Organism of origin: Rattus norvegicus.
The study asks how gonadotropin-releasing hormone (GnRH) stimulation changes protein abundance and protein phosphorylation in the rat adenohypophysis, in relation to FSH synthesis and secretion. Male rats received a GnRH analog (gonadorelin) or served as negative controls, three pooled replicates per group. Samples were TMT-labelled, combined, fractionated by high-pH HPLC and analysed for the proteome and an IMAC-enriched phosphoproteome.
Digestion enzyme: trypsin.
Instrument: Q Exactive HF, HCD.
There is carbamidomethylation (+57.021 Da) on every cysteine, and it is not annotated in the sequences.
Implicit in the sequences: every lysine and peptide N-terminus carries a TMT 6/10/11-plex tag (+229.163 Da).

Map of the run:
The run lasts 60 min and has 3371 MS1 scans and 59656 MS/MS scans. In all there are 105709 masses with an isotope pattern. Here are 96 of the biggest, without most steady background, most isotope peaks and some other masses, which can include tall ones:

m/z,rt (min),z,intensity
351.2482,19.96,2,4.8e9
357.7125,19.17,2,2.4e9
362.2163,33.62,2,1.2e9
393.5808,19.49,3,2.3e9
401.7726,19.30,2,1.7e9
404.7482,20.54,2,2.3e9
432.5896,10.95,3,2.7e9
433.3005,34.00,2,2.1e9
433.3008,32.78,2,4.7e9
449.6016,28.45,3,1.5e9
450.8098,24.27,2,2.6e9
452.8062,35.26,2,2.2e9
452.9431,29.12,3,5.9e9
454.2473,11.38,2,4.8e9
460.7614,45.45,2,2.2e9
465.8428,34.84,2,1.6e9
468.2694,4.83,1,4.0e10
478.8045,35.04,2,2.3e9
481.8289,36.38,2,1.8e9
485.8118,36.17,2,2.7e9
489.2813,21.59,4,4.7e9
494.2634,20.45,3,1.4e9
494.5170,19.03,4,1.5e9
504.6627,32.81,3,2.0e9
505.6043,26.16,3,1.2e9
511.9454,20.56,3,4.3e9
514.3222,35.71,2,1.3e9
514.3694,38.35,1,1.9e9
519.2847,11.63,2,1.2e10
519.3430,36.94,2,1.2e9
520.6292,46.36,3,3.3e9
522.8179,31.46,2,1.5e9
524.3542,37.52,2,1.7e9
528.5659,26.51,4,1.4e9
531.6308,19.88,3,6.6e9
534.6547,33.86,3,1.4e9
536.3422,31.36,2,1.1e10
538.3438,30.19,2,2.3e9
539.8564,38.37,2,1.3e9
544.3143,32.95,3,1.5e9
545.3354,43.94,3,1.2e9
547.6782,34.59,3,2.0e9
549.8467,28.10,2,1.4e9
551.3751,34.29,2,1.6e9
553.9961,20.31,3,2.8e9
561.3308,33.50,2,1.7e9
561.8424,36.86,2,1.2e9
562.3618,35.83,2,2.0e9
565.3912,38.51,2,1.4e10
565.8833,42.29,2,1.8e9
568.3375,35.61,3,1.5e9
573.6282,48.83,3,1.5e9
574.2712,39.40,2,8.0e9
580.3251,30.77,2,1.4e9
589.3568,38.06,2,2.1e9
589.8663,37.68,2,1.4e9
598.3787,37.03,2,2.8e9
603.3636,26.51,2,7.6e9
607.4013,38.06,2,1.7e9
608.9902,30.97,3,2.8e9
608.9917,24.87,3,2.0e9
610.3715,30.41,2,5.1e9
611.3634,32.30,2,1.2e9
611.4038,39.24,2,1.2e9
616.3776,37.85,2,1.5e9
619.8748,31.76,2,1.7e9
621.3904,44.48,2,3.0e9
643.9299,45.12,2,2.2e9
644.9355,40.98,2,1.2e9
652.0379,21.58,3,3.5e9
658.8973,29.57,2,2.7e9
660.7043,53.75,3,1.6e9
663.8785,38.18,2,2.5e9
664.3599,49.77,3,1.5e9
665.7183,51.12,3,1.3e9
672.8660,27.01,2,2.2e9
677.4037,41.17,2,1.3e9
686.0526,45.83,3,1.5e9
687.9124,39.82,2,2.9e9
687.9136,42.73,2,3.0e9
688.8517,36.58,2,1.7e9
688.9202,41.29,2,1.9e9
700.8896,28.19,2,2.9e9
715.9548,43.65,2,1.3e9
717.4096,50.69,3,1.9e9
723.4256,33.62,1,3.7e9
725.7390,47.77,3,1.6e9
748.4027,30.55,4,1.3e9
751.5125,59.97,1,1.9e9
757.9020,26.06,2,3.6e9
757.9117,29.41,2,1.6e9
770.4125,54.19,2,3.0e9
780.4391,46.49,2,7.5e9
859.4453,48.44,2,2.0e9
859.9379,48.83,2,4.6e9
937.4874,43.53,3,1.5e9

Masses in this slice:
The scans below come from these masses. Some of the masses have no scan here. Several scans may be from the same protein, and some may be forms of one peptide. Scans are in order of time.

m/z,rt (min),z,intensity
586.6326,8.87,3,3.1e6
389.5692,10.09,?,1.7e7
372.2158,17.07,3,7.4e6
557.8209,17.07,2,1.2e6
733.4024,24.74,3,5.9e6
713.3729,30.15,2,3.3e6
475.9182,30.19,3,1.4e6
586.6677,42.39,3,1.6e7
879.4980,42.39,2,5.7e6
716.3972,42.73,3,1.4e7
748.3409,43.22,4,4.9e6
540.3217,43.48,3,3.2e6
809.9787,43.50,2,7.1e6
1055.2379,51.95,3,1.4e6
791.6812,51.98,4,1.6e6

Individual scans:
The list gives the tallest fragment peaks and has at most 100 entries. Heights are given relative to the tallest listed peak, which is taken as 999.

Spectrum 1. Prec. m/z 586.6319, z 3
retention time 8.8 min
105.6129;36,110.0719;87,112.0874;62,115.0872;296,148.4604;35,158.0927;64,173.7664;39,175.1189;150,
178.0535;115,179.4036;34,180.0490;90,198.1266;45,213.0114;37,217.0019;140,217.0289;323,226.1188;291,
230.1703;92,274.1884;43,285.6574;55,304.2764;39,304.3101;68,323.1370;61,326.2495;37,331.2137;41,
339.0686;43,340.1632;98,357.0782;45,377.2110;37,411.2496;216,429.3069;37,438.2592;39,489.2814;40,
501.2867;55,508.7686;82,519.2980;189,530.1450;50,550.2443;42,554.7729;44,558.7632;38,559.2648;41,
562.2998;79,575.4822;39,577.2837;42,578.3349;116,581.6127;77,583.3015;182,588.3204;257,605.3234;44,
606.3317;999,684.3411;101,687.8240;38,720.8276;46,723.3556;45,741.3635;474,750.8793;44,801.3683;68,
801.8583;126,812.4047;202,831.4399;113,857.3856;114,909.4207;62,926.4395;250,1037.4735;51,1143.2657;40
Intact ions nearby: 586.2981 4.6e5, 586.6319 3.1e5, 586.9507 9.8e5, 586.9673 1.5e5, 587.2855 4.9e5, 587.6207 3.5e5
Matched peaks: 175.1189 (y1); 274.1884 (y2); 411.2496 (y3); 583.3015 (y5); 684.3411 (y6); 741.3635 (y7); 812.4047 (y8); 926.4395 (y9); 331.2137 (b1); 519.2980 (b3); 606.3317 (b4); 831.4399 (b6); 158.0927 (y1-NH3); 723.3556 (y7-H2O); 909.4207 (y9-NH3); 1037.4735 (y10-NH3); 501.2867 (b3-H2O); 588.3204 (b4-H2O); 578.3349 (a4); 226.1188 (internal PQ); 340.1632 (internal PQN); 110.0719 (immonium H); 112.0874 (immonium R-NH3); 230.1703 (whole tag)
Peptide: TSTSPQNAGTGDHVR picked at isotope +1
Estimated probability: 0.99
Competing matches: none

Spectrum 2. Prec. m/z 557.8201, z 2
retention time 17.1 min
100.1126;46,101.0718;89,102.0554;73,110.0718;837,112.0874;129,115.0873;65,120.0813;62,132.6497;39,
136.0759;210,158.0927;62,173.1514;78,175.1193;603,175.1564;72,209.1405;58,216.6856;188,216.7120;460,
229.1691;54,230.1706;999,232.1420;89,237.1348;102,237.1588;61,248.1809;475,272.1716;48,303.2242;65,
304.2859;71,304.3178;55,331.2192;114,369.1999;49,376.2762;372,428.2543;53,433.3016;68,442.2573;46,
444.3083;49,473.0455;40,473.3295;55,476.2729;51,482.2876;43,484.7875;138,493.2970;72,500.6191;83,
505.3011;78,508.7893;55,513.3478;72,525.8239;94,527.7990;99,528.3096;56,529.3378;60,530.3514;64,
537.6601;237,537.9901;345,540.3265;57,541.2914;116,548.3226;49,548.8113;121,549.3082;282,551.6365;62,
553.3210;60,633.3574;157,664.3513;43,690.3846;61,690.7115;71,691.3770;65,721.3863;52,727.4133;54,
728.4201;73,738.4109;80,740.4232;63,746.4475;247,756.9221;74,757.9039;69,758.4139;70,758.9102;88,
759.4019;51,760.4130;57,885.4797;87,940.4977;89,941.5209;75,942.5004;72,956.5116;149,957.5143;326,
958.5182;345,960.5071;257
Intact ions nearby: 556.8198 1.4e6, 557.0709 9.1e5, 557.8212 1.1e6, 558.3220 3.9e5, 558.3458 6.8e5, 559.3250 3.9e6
Matched peaks: 175.1193 (y1); 232.1420 (y2); 369.1999 (y3); 482.2876 (y4); 738.4109 (y6); 505.3011 (b2); 633.3574 (b3); 746.4475 (b4); 442.2573 (b5²⁺); 158.0927 (y1-NH3); 721.3863 (y6-NH3); 548.8113 (p-H2O²⁺); 549.3082 (p-NH3²⁺); 101.0718 (immonium Q); 110.0718 (immonium H); 112.0874 (immonium R-NH3); 120.0813 (immonium F); 230.1706 (whole tag)
Peptide: FQQLHGR
Estimated probability: 0.99
Competing matches: none

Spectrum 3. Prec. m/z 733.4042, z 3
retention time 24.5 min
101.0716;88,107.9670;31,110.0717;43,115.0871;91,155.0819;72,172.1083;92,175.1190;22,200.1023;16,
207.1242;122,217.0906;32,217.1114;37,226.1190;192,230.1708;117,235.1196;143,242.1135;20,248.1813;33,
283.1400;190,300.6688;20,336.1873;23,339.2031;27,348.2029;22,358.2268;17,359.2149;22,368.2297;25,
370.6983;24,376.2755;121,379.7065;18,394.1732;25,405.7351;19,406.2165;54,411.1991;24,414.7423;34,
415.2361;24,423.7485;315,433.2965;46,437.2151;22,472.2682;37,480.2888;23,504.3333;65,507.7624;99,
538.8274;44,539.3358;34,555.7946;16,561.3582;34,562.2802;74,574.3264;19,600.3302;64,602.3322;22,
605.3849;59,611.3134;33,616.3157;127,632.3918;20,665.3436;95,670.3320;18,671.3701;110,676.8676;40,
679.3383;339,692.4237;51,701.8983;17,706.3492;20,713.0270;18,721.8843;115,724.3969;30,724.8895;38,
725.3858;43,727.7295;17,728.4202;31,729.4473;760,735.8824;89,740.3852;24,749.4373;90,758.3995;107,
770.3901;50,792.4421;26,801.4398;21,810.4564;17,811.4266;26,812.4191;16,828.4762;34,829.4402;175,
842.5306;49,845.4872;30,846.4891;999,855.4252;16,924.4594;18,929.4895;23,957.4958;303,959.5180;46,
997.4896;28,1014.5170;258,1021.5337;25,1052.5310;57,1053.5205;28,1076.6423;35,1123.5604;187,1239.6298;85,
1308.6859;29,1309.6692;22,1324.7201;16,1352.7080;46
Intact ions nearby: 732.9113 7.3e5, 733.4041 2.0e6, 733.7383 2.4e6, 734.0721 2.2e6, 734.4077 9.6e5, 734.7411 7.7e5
Matched peaks: 376.2755 (y1); 504.3333 (y2); 605.3849 (y3); 749.4373 (y5); 846.4891 (y6); 423.7485 (y6²⁺); 480.2888 (y7²⁺); 472.2682 (b2); 600.3302 (b3); 671.3701 (b4); 758.3995 (b5); 829.4402 (b6); 957.4958 (b7); 1014.5170 (b8); 1239.6298 (b10); 1352.7080 (b11); 828.4762 (y6-H2O); 414.7423 (y6-H2O²⁺); 415.2361 (y6-NH3²⁺); 676.8676 (y11-NH3²⁺); 740.3852 (b5-H2O); 811.4266 (b6-H2O); 812.4191 (b6-NH3); 997.4896 (b8-NH3); 801.4398 (a6); 1324.7201 (a11); 727.7295 (p-NH3³⁺); 155.0819 (internal GP); 172.1083 (internal QA-CO); 200.1023 (internal QA); 226.1190 (internal PQ); 242.1135 (internal PGS); 283.1400 (internal QGP); 339.2031 (internal PQI); 411.1991 (internal QGPQ); 101.0716 (immonium Q); 230.1708 (whole tag)
Peptide: NQQASAQGPQIPGSTQK
Estimated probability: 0.99
Competing matches: none

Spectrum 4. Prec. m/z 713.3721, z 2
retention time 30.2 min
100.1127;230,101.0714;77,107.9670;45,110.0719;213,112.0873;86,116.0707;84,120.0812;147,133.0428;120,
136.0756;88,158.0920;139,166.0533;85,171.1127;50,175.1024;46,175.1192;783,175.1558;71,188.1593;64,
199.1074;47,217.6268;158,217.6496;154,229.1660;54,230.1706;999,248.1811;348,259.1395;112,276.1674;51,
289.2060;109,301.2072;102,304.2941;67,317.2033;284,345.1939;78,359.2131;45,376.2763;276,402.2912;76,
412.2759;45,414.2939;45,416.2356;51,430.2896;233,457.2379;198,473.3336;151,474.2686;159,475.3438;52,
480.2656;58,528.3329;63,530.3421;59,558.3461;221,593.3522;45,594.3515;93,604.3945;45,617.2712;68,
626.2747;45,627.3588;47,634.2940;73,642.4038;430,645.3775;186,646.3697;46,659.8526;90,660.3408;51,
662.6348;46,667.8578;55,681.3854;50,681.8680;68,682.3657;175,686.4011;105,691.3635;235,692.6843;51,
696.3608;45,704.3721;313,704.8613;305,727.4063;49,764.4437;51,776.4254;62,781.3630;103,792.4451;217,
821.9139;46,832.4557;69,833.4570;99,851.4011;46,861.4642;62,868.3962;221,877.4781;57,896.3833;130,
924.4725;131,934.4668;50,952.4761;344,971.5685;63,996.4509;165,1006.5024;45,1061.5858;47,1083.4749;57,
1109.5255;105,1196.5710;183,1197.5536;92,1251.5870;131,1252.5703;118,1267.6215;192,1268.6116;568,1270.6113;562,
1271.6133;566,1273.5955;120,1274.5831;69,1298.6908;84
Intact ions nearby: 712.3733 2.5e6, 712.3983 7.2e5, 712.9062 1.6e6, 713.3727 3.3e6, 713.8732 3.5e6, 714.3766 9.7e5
Matched peaks: 175.1192 (y1); 276.1674 (y2); 474.2686 (y4); 634.2940 (y5); 781.3630 (y6); 868.3962 (y7); 996.4509 (y8); 1109.5255 (y9); 317.2033 (b1); 430.2896 (b2); 558.3461 (b3); 645.3775 (b4); 792.4451 (b5); 952.4761 (b6); 158.0920 (y1-NH3); 259.1395 (y2-NH3); 457.2379 (y4-NH3); 617.2712 (y5-NH3); 412.2759 (b2-H2O); 627.3588 (b4-H2O); 934.4668 (b6-H2O); 289.2060 (a1); 402.2912 (a2); 530.3421 (a3); 704.3721 (p-H2O²⁺); 704.8613 (p-NH3²⁺); 101.0714 (immonium Q); 112.0873 (immonium R-NH3); 120.0812 (immonium F); 133.0428 (immonium C(cam)); 230.1706 (whole tag)
Peptide: SLQSFCPTTR
Estimated probability: 0.99
Competing matches: none

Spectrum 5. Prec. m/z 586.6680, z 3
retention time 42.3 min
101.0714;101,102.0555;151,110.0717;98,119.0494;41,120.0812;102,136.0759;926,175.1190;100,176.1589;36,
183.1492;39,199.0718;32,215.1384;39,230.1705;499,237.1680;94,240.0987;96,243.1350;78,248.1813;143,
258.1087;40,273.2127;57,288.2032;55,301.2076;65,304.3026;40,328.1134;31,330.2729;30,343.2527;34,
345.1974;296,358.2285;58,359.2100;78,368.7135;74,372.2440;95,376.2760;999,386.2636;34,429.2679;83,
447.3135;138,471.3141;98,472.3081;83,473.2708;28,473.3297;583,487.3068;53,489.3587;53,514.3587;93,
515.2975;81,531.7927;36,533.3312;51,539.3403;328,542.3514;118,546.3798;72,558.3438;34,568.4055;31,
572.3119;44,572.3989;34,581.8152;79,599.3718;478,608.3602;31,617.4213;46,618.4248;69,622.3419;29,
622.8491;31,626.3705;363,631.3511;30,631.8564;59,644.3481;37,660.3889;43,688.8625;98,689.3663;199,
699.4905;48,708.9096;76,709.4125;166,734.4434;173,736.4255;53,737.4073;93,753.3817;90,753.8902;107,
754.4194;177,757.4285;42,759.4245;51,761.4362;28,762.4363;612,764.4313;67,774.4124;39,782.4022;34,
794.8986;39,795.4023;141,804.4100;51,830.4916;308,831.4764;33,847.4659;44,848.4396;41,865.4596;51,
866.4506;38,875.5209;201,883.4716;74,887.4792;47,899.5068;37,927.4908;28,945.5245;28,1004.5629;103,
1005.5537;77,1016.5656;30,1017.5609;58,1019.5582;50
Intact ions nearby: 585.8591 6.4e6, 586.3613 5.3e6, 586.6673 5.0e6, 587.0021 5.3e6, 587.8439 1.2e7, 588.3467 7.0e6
Matched peaks: 376.2760 (y1); 539.3403 (y2); 626.3705 (y3); 883.4716 (y5); 358.2285 (b1); 429.2679 (b2); 542.3514 (b3); 599.3718 (b4); 762.4363 (b5); 875.5209 (b6); 1004.5629 (b7); 608.3602 (y3-H2O); 736.4255 (y4-H2O); 737.4073 (y4-NH3); 368.7135 (y4-H2O²⁺); 865.4596 (y5-H2O); 866.4506 (y5-NH3); 514.3587 (a3); 734.4434 (a5); 215.1384 (internal LE-CO); 240.0987 (internal EQ-H2O); 243.1350 (internal LE); 258.1087 (internal EQ); 101.0714 (immonium Q); 102.0555 (immonium E); 136.0759 (immonium Y); 230.1705 (whole tag)
Peptide: QALGYLEQSYK
Estimated probability: 0.99
Competing matches: none

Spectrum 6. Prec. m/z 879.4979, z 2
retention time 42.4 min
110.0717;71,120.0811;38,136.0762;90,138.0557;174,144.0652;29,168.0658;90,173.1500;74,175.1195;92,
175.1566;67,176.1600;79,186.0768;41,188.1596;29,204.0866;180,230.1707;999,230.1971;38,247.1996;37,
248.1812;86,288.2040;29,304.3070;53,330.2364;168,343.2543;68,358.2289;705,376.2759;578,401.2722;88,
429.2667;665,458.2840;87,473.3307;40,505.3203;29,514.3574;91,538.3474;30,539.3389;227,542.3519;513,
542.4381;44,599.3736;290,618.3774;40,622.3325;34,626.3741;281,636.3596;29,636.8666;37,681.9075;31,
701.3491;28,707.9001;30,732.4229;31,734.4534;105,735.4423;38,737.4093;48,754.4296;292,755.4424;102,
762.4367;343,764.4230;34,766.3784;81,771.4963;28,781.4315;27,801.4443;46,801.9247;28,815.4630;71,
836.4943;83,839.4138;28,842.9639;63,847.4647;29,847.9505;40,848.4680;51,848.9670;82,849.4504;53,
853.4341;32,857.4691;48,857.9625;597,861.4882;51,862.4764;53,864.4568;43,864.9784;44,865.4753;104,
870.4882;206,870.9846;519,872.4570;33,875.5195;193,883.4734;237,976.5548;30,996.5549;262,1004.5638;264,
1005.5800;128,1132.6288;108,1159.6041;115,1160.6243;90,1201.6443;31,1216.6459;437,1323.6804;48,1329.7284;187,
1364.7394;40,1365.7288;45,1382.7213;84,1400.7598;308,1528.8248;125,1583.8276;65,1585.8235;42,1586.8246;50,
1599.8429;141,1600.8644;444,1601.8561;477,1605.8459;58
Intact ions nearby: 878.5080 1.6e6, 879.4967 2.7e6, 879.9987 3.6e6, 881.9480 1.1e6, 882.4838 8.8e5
Same neutral mass as scan 5, at another charge and at about the same time. Recurring here: that scan's b4, b5, b6, b7, y1, y2, y3 and y5.
Matched peaks: 376.2759 (y1); 539.3389 (y2); 626.3741 (y3); 754.4296 (y4); 883.4734 (y5); 996.5549 (y6); 1216.6459 (y8); 1329.7284 (y9); 1400.7598 (y10); 358.2289 (b1); 429.2667 (b2); 542.3519 (b3); 599.3736 (b4); 762.4367 (b5); 875.5195 (b6); 1004.5638 (b7); 1132.6288 (b8); 1382.7213 (b10); 737.4093 (y4-NH3); 1201.6443 (b9-H2O); 330.2364 (a1); 401.2722 (a2); 514.3574 (a3); 870.4882 (p-H2O²⁺); 870.9846 (p-NH3²⁺); 136.0762 (immonium Y); 230.1707 (whole tag)
Peptide: QALGYLEQSYK
Estimated probability: 0.99
Competing matches: none

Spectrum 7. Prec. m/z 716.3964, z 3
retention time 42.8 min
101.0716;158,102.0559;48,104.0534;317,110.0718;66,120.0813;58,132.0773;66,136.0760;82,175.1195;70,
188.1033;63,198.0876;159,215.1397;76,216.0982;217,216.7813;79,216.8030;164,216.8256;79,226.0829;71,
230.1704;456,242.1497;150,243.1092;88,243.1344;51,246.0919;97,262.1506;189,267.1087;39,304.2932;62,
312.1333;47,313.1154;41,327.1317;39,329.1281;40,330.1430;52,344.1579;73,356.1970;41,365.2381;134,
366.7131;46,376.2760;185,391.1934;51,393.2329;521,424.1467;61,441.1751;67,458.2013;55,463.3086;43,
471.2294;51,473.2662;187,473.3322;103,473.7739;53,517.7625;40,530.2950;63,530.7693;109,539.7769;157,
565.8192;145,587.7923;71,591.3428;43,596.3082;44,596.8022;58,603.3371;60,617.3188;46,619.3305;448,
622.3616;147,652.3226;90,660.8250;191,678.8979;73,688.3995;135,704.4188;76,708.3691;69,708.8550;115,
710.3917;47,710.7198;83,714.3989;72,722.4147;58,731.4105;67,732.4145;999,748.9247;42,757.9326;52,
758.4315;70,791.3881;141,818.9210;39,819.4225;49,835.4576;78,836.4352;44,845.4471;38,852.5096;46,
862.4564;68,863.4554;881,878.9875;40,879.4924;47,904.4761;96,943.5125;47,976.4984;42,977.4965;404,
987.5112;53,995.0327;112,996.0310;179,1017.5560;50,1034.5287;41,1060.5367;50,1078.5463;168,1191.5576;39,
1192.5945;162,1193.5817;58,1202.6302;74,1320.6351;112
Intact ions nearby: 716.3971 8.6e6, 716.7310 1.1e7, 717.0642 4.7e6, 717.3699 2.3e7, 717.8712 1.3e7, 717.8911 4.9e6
Matched peaks: 175.1195 (y1); 262.1506 (y2); 391.1934 (y3); 791.3881 (y7); 904.4761 (y8); 1017.5560 (y9); 1202.6302 (y11); 473.2662 (b4²⁺); 530.2950 (b5²⁺); 565.8192 (b6²⁺); 622.3616 (b7²⁺); 678.8979 (b8²⁺); 722.4147 (b9²⁺); 757.9326 (b10²⁺); 878.9875 (b12²⁺); 943.5125 (b13²⁺); 748.9247 (b10-H2O²⁺); 710.3917 (p-H2O³⁺); 710.7198 (p-NH3³⁺); 102.0559 (immonium E); 230.1704 (whole tag); 758.4315 (b10²⁺ 13C); 879.4924 (b12²⁺ 13C)
Peptide: NEKDNALLSAIEESR
Estimated probability: 0.90
Competing matches: none

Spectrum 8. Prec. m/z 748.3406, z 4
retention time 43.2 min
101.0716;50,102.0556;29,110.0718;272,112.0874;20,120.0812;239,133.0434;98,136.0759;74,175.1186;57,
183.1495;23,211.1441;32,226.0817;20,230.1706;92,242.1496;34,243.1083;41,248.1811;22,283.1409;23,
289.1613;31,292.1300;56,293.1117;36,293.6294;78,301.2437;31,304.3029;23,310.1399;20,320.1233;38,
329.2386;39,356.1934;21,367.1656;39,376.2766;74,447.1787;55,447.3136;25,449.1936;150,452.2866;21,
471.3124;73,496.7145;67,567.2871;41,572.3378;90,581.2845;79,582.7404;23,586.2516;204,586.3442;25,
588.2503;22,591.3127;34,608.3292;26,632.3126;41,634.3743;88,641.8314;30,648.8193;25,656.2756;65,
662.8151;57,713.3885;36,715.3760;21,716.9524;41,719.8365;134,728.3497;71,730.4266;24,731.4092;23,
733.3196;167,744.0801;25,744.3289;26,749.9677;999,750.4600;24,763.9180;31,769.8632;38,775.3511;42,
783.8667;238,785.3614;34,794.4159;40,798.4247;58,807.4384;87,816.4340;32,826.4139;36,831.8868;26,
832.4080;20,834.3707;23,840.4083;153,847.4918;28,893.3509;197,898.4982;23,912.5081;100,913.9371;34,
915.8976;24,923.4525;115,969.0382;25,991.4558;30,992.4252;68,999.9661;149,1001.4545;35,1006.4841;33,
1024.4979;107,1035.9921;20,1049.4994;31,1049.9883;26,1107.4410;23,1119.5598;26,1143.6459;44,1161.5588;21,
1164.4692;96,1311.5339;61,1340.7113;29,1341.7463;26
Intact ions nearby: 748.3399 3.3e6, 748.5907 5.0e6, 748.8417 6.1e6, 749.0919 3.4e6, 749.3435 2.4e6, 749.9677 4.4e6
Matched peaks: 175.1186 (y1); 289.1613 (y2); 449.1936 (y3); 586.2516 (y4); 293.6294 (y4²⁺); 733.3196 (y5); 367.1656 (y5²⁺); 893.3509 (y6); 447.1787 (y6²⁺); 992.4252 (y7); 496.7145 (y7²⁺); 1107.4410 (y8); 1164.4692 (y9); 582.7404 (y9²⁺); 1311.5339 (y10); 656.2756 (y10²⁺); 471.3124 (b3); 634.3743 (b4); 794.4159 (b5); 923.4525 (b6); 1024.4979 (b7); 1161.5588 (b8); 581.2845 (b8²⁺); 662.8151 (b9²⁺); 719.8365 (b10²⁺); 783.8667 (b11²⁺); 840.4083 (b12²⁺); 913.9371 (b13²⁺); 999.9661 (b15²⁺); 1049.4994 (b16²⁺); 1006.4841 (b7-H2O); 775.3511 (b11-NH3²⁺); 831.8868 (b12-NH3²⁺); 991.4558 (b15-NH3²⁺); 744.0801 (p-NH3⁴⁺); 242.1496 (internal QL); 243.1083 (internal NQ); 320.1233 (internal FGD); 356.1934 (internal NQL); 101.0716 (immonium Q); 102.0556 (immonium E); 110.0718 (immonium H); 112.0874 (immonium R-NH3); 120.0812 (immonium F); 133.0434 (immonium C(cam)); 136.0759 (immonium Y); 230.1706 (whole tag); 744.3289 (p-NH3⁴⁺ 13C)
Peptide: GLAYCETHYNQLFGDVCFHCNR
Estimated probability: 0.99
Competing matches: none

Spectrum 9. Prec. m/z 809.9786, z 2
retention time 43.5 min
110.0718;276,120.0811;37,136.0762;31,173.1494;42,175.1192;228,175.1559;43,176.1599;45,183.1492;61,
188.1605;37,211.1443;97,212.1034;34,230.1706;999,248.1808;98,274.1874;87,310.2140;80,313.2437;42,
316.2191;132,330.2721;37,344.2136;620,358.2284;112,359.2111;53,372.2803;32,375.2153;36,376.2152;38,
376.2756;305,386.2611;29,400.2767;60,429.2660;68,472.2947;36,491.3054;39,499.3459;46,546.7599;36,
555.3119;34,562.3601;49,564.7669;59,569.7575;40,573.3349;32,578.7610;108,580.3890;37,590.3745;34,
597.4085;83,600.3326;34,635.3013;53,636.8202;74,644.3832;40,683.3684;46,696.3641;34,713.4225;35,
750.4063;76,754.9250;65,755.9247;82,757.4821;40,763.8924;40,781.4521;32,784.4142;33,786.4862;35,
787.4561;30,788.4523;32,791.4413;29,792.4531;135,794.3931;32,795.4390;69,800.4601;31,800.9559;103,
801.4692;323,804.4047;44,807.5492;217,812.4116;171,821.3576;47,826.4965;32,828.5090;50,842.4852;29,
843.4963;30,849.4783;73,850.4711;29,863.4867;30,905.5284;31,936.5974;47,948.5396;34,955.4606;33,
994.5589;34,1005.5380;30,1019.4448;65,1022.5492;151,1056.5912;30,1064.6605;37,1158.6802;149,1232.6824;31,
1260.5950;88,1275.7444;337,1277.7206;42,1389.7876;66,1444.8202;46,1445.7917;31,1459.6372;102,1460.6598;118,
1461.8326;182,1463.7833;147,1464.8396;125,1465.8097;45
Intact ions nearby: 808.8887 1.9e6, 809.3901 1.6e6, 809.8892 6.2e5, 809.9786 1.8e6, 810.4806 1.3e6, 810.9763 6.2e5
Matched peaks: 175.1192 (y1); 597.4085 (y5); 807.5492 (y7); 936.5974 (y8); 1275.7444 (y11); 344.2136 (b1); 555.3119 (b3); 683.3684 (b4); 812.4116 (b5); 1022.5492 (b7); 1232.6824 (b9); 580.3890 (y5-NH3); 794.3931 (b5-H2O); 316.2191 (a1); 784.4142 (a5); 994.5589 (a7); 801.4692 (p-NH3²⁺); 310.2140 (internal PIV); 230.1706 (whole tag)
Peptide: NPNQEPIPIVLR
Estimated probability: 0.98
Competing matches: none

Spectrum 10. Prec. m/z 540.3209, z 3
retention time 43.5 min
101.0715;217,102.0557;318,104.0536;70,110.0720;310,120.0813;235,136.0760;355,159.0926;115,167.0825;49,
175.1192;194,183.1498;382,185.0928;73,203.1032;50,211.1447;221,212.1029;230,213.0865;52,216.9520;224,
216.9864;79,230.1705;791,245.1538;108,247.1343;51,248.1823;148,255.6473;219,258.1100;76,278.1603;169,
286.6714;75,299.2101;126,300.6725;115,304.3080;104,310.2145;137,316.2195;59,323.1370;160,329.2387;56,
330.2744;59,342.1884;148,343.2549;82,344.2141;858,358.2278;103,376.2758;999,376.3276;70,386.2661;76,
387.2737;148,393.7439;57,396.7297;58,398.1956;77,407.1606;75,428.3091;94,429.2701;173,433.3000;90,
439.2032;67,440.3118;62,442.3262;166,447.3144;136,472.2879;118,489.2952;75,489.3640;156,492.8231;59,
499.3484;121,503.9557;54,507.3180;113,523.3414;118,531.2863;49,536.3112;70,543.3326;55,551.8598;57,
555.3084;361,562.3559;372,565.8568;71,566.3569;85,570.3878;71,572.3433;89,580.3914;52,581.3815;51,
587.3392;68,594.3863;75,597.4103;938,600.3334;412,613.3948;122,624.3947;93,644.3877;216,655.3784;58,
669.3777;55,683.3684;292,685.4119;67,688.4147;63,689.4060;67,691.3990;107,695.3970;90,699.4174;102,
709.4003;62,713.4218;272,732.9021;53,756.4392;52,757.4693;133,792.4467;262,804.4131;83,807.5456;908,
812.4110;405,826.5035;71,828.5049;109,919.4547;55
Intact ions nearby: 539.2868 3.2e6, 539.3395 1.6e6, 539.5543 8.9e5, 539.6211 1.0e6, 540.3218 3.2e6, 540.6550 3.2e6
Same neutral mass as scan 9, in a different charge state and at about the same time. The peaks in common include that scan's b1, b3, b4, b5, y1, y5 and y7.
Matched peaks: 175.1192 (y1); 387.2737 (y3); 597.4103 (y5); 299.2101 (y5²⁺); 807.5456 (y7); 344.2141 (b1); 555.3084 (b3); 683.3684 (b4); 812.4110 (b5); 316.2195 (a1); 655.3784 (a4); 310.2145 (internal PIV); 101.0715 (immonium Q); 102.0557 (immonium E); 230.1705 (whole tag)
Peptide: NPNQEPIPIVLR
Estimated probability: 0.99
Competing matches: none

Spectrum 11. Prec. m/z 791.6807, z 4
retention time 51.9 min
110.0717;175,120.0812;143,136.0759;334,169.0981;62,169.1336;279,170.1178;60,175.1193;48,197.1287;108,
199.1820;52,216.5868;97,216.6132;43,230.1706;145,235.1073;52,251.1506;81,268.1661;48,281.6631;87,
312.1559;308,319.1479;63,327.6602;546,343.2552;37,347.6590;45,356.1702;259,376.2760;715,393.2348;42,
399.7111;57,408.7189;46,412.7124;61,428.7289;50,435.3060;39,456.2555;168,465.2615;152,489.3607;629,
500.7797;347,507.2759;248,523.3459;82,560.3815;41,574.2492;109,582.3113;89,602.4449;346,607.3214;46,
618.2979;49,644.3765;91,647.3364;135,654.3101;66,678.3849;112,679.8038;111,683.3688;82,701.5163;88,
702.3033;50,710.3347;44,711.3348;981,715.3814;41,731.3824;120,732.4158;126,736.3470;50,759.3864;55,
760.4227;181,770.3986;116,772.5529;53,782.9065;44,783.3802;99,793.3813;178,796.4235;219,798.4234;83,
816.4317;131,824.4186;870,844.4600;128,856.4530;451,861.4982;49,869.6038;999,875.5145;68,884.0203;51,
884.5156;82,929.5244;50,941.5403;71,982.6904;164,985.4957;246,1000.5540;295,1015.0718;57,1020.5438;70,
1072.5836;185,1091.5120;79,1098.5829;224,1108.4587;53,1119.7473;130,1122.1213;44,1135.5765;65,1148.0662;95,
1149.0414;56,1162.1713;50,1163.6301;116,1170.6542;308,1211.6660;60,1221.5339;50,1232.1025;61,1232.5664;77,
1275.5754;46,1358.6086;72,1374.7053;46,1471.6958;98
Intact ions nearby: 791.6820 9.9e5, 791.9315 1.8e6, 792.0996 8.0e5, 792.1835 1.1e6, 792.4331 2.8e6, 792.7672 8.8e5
Matched peaks: 376.2760 (y1); 489.3607 (y2); 602.4449 (y3); 701.5163 (y4); 772.5529 (y5); 869.6038 (y6); 435.3060 (y6²⁺); 982.6904 (y7); 1119.7473 (y8); 560.3815 (y8²⁺); 884.0203 (y13²⁺); 941.5403 (y14²⁺); 1015.0718 (y15²⁺); 1072.5836 (y16²⁺); 1122.1213 (y17²⁺); 1170.6542 (y18²⁺); 393.2348 (b1); 507.2759 (b2); 654.3101 (b3); 711.3348 (b4); 824.4186 (b5); 1020.5438 (b7); 1135.5765 (b8); 1091.5120 (b16²⁺); 1148.0662 (b17²⁺); 1232.1025 (b19²⁺); 875.5145 (y13-NH3²⁺); 647.3364 (b4-CH4SO); 760.4227 (b5-CH4SO); 796.4235 (a5); 169.0981 (internal PA); 169.1336 (internal PV-CO); 197.1287 (internal PV); 251.1506 (internal LH); 268.1661 (internal GLP); 312.1559 (internal PVD); 574.2492 (internal PVDFD); 110.0717 (immonium H); 120.0812 (immonium F); 136.0759 (immonium Y); 230.1706 (whole tag); 884.5156 (y13²⁺ 13C)
Peptide: YNM[+15.9949]GLPVDFDQYNELHLPAVILK
Estimated probability: 0.99
Competing matches: none

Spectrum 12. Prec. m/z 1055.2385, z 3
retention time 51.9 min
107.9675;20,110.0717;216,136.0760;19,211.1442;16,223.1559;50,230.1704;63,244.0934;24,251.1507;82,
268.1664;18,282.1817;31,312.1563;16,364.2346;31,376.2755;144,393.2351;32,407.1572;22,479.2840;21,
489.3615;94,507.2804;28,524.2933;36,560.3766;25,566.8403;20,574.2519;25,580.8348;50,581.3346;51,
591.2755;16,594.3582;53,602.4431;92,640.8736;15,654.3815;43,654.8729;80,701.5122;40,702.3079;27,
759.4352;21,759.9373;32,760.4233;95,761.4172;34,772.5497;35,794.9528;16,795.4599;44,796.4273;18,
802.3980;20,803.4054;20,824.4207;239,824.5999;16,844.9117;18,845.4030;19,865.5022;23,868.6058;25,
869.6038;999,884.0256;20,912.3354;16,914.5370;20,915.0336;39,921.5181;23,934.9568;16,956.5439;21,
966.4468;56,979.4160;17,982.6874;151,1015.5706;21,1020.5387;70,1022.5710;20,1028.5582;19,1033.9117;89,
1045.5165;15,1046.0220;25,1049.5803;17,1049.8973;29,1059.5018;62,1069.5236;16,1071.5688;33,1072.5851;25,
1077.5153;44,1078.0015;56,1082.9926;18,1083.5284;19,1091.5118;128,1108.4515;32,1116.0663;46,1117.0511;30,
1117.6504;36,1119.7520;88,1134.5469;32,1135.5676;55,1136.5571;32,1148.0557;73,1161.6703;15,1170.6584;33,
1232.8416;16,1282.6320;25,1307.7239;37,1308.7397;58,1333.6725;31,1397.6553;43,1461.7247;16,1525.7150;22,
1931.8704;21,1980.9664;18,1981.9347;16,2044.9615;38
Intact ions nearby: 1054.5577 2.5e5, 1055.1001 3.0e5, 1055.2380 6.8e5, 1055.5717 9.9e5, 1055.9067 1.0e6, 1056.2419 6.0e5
The same neutral mass as scan 11, in a different charge state and at about the same time. Shared peaks include that scan's y5, y6, y7, y8, y8²⁺, y13²⁺, y16²⁺ and y18²⁺.
Matched peaks: 376.2755 (y1); 489.3615 (y2); 602.4431 (y3); 701.5122 (y4); 772.5497 (y5); 869.6038 (y6); 982.6874 (y7); 1119.7520 (y8); 560.3766 (y8²⁺); 1232.8416 (y9); 884.0256 (y13²⁺); 1072.5851 (y16²⁺); 1170.6584 (y18²⁺); 393.2351 (b1); 507.2804 (b2); 824.4207 (b5); 1020.5387 (b7); 1135.5676 (b8); 1282.6320 (b9); 1397.6553 (b10); 1525.7150 (b11); 1931.8704 (b14); 2044.9615 (b15); 1091.5118 (b16²⁺); 1148.0557 (b17²⁺); 760.4233 (b5-CH4SO); 956.5439 (b7-CH4SO); 1071.5688 (b8-CH4SO); 1333.6725 (b10-CH4SO); 1461.7247 (b11-CH4SO); 1980.9664 (b15-CH4SO); 1082.9926 (b16-NH3²⁺); 479.2840 (a2); 796.4273 (a5); 211.1442 (internal LP); 223.1559 (internal LH-CO); 244.0934 (internal DQ); 251.1507 (internal LH); 268.1664 (internal GLP); 282.1817 (internal LPA); 312.1563 (internal PVD); 364.2346 (internal LHL); 407.1572 (internal DQY); 574.2519 (internal PVDFD); 702.3079 (internal PVDFDQ); 110.0717 (immonium H); 136.0760 (immonium Y); 230.1704 (whole tag)
Peptide: YNM[+15.9949]GLPVDFDQYNELHLPAVILK
Estimated probability: 0.99
Competing matches: none

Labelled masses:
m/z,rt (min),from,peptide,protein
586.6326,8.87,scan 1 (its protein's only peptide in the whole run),TSTSPQNAGTGDHVR picked at isotope +1,Mcm3ap (rests on one peptide)
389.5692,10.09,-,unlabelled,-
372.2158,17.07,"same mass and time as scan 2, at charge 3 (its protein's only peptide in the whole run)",FQQLHGR,Ubiquitin-activating enzyme E1-like (Predicted) (A6I320) (rests on one peptide)
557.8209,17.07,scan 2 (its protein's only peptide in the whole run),FQQLHGR,Ubiquitin-activating enzyme E1-like (Predicted) (A6I320) (rests on one peptide)
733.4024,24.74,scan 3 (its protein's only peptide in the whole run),NQQASAQGPQIPGSTQK,Phc1 (rests on one peptide)
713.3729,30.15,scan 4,SLQSFCPTTR,Ampd2
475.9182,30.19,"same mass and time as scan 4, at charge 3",SLQSFCPTTR,Ampd2
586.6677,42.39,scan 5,QALGYLEQSYK,Nup93
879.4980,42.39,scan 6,QALGYLEQSYK,Nup93
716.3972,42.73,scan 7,NEKDNALLSAIEESR,Nup93
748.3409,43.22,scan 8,GLAYCETHYNQLFGDVCFHCNR,LIM and senescent cell antigen-like-containing domain protein (A6K3T2)
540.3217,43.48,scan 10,NPNQEPIPIVLR,Arhgap1
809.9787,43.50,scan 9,NPNQEPIPIVLR,Arhgap1
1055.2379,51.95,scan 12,YNM[+15.9949]GLPVDFDQYNELHLPAVILK,Arhgap1
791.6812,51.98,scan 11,YNM[+15.9949]GLPVDFDQYNELHLPAVILK,Arhgap1

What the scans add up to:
- Scans 5, 6 and 7: 2 peptides of Nuclear pore complex protein Nup93 (Nup93, Q66HC5). These scans cover residues 104-118 and 257-267 of its 819 residues.
- Scans 9, 10, 11 and 12: 2 peptides of Rho GTPase activating protein 1 (Arhgap1, A0A0G2JYR5). These scans cover residues 349-360 and 393-415 of its 535 residues.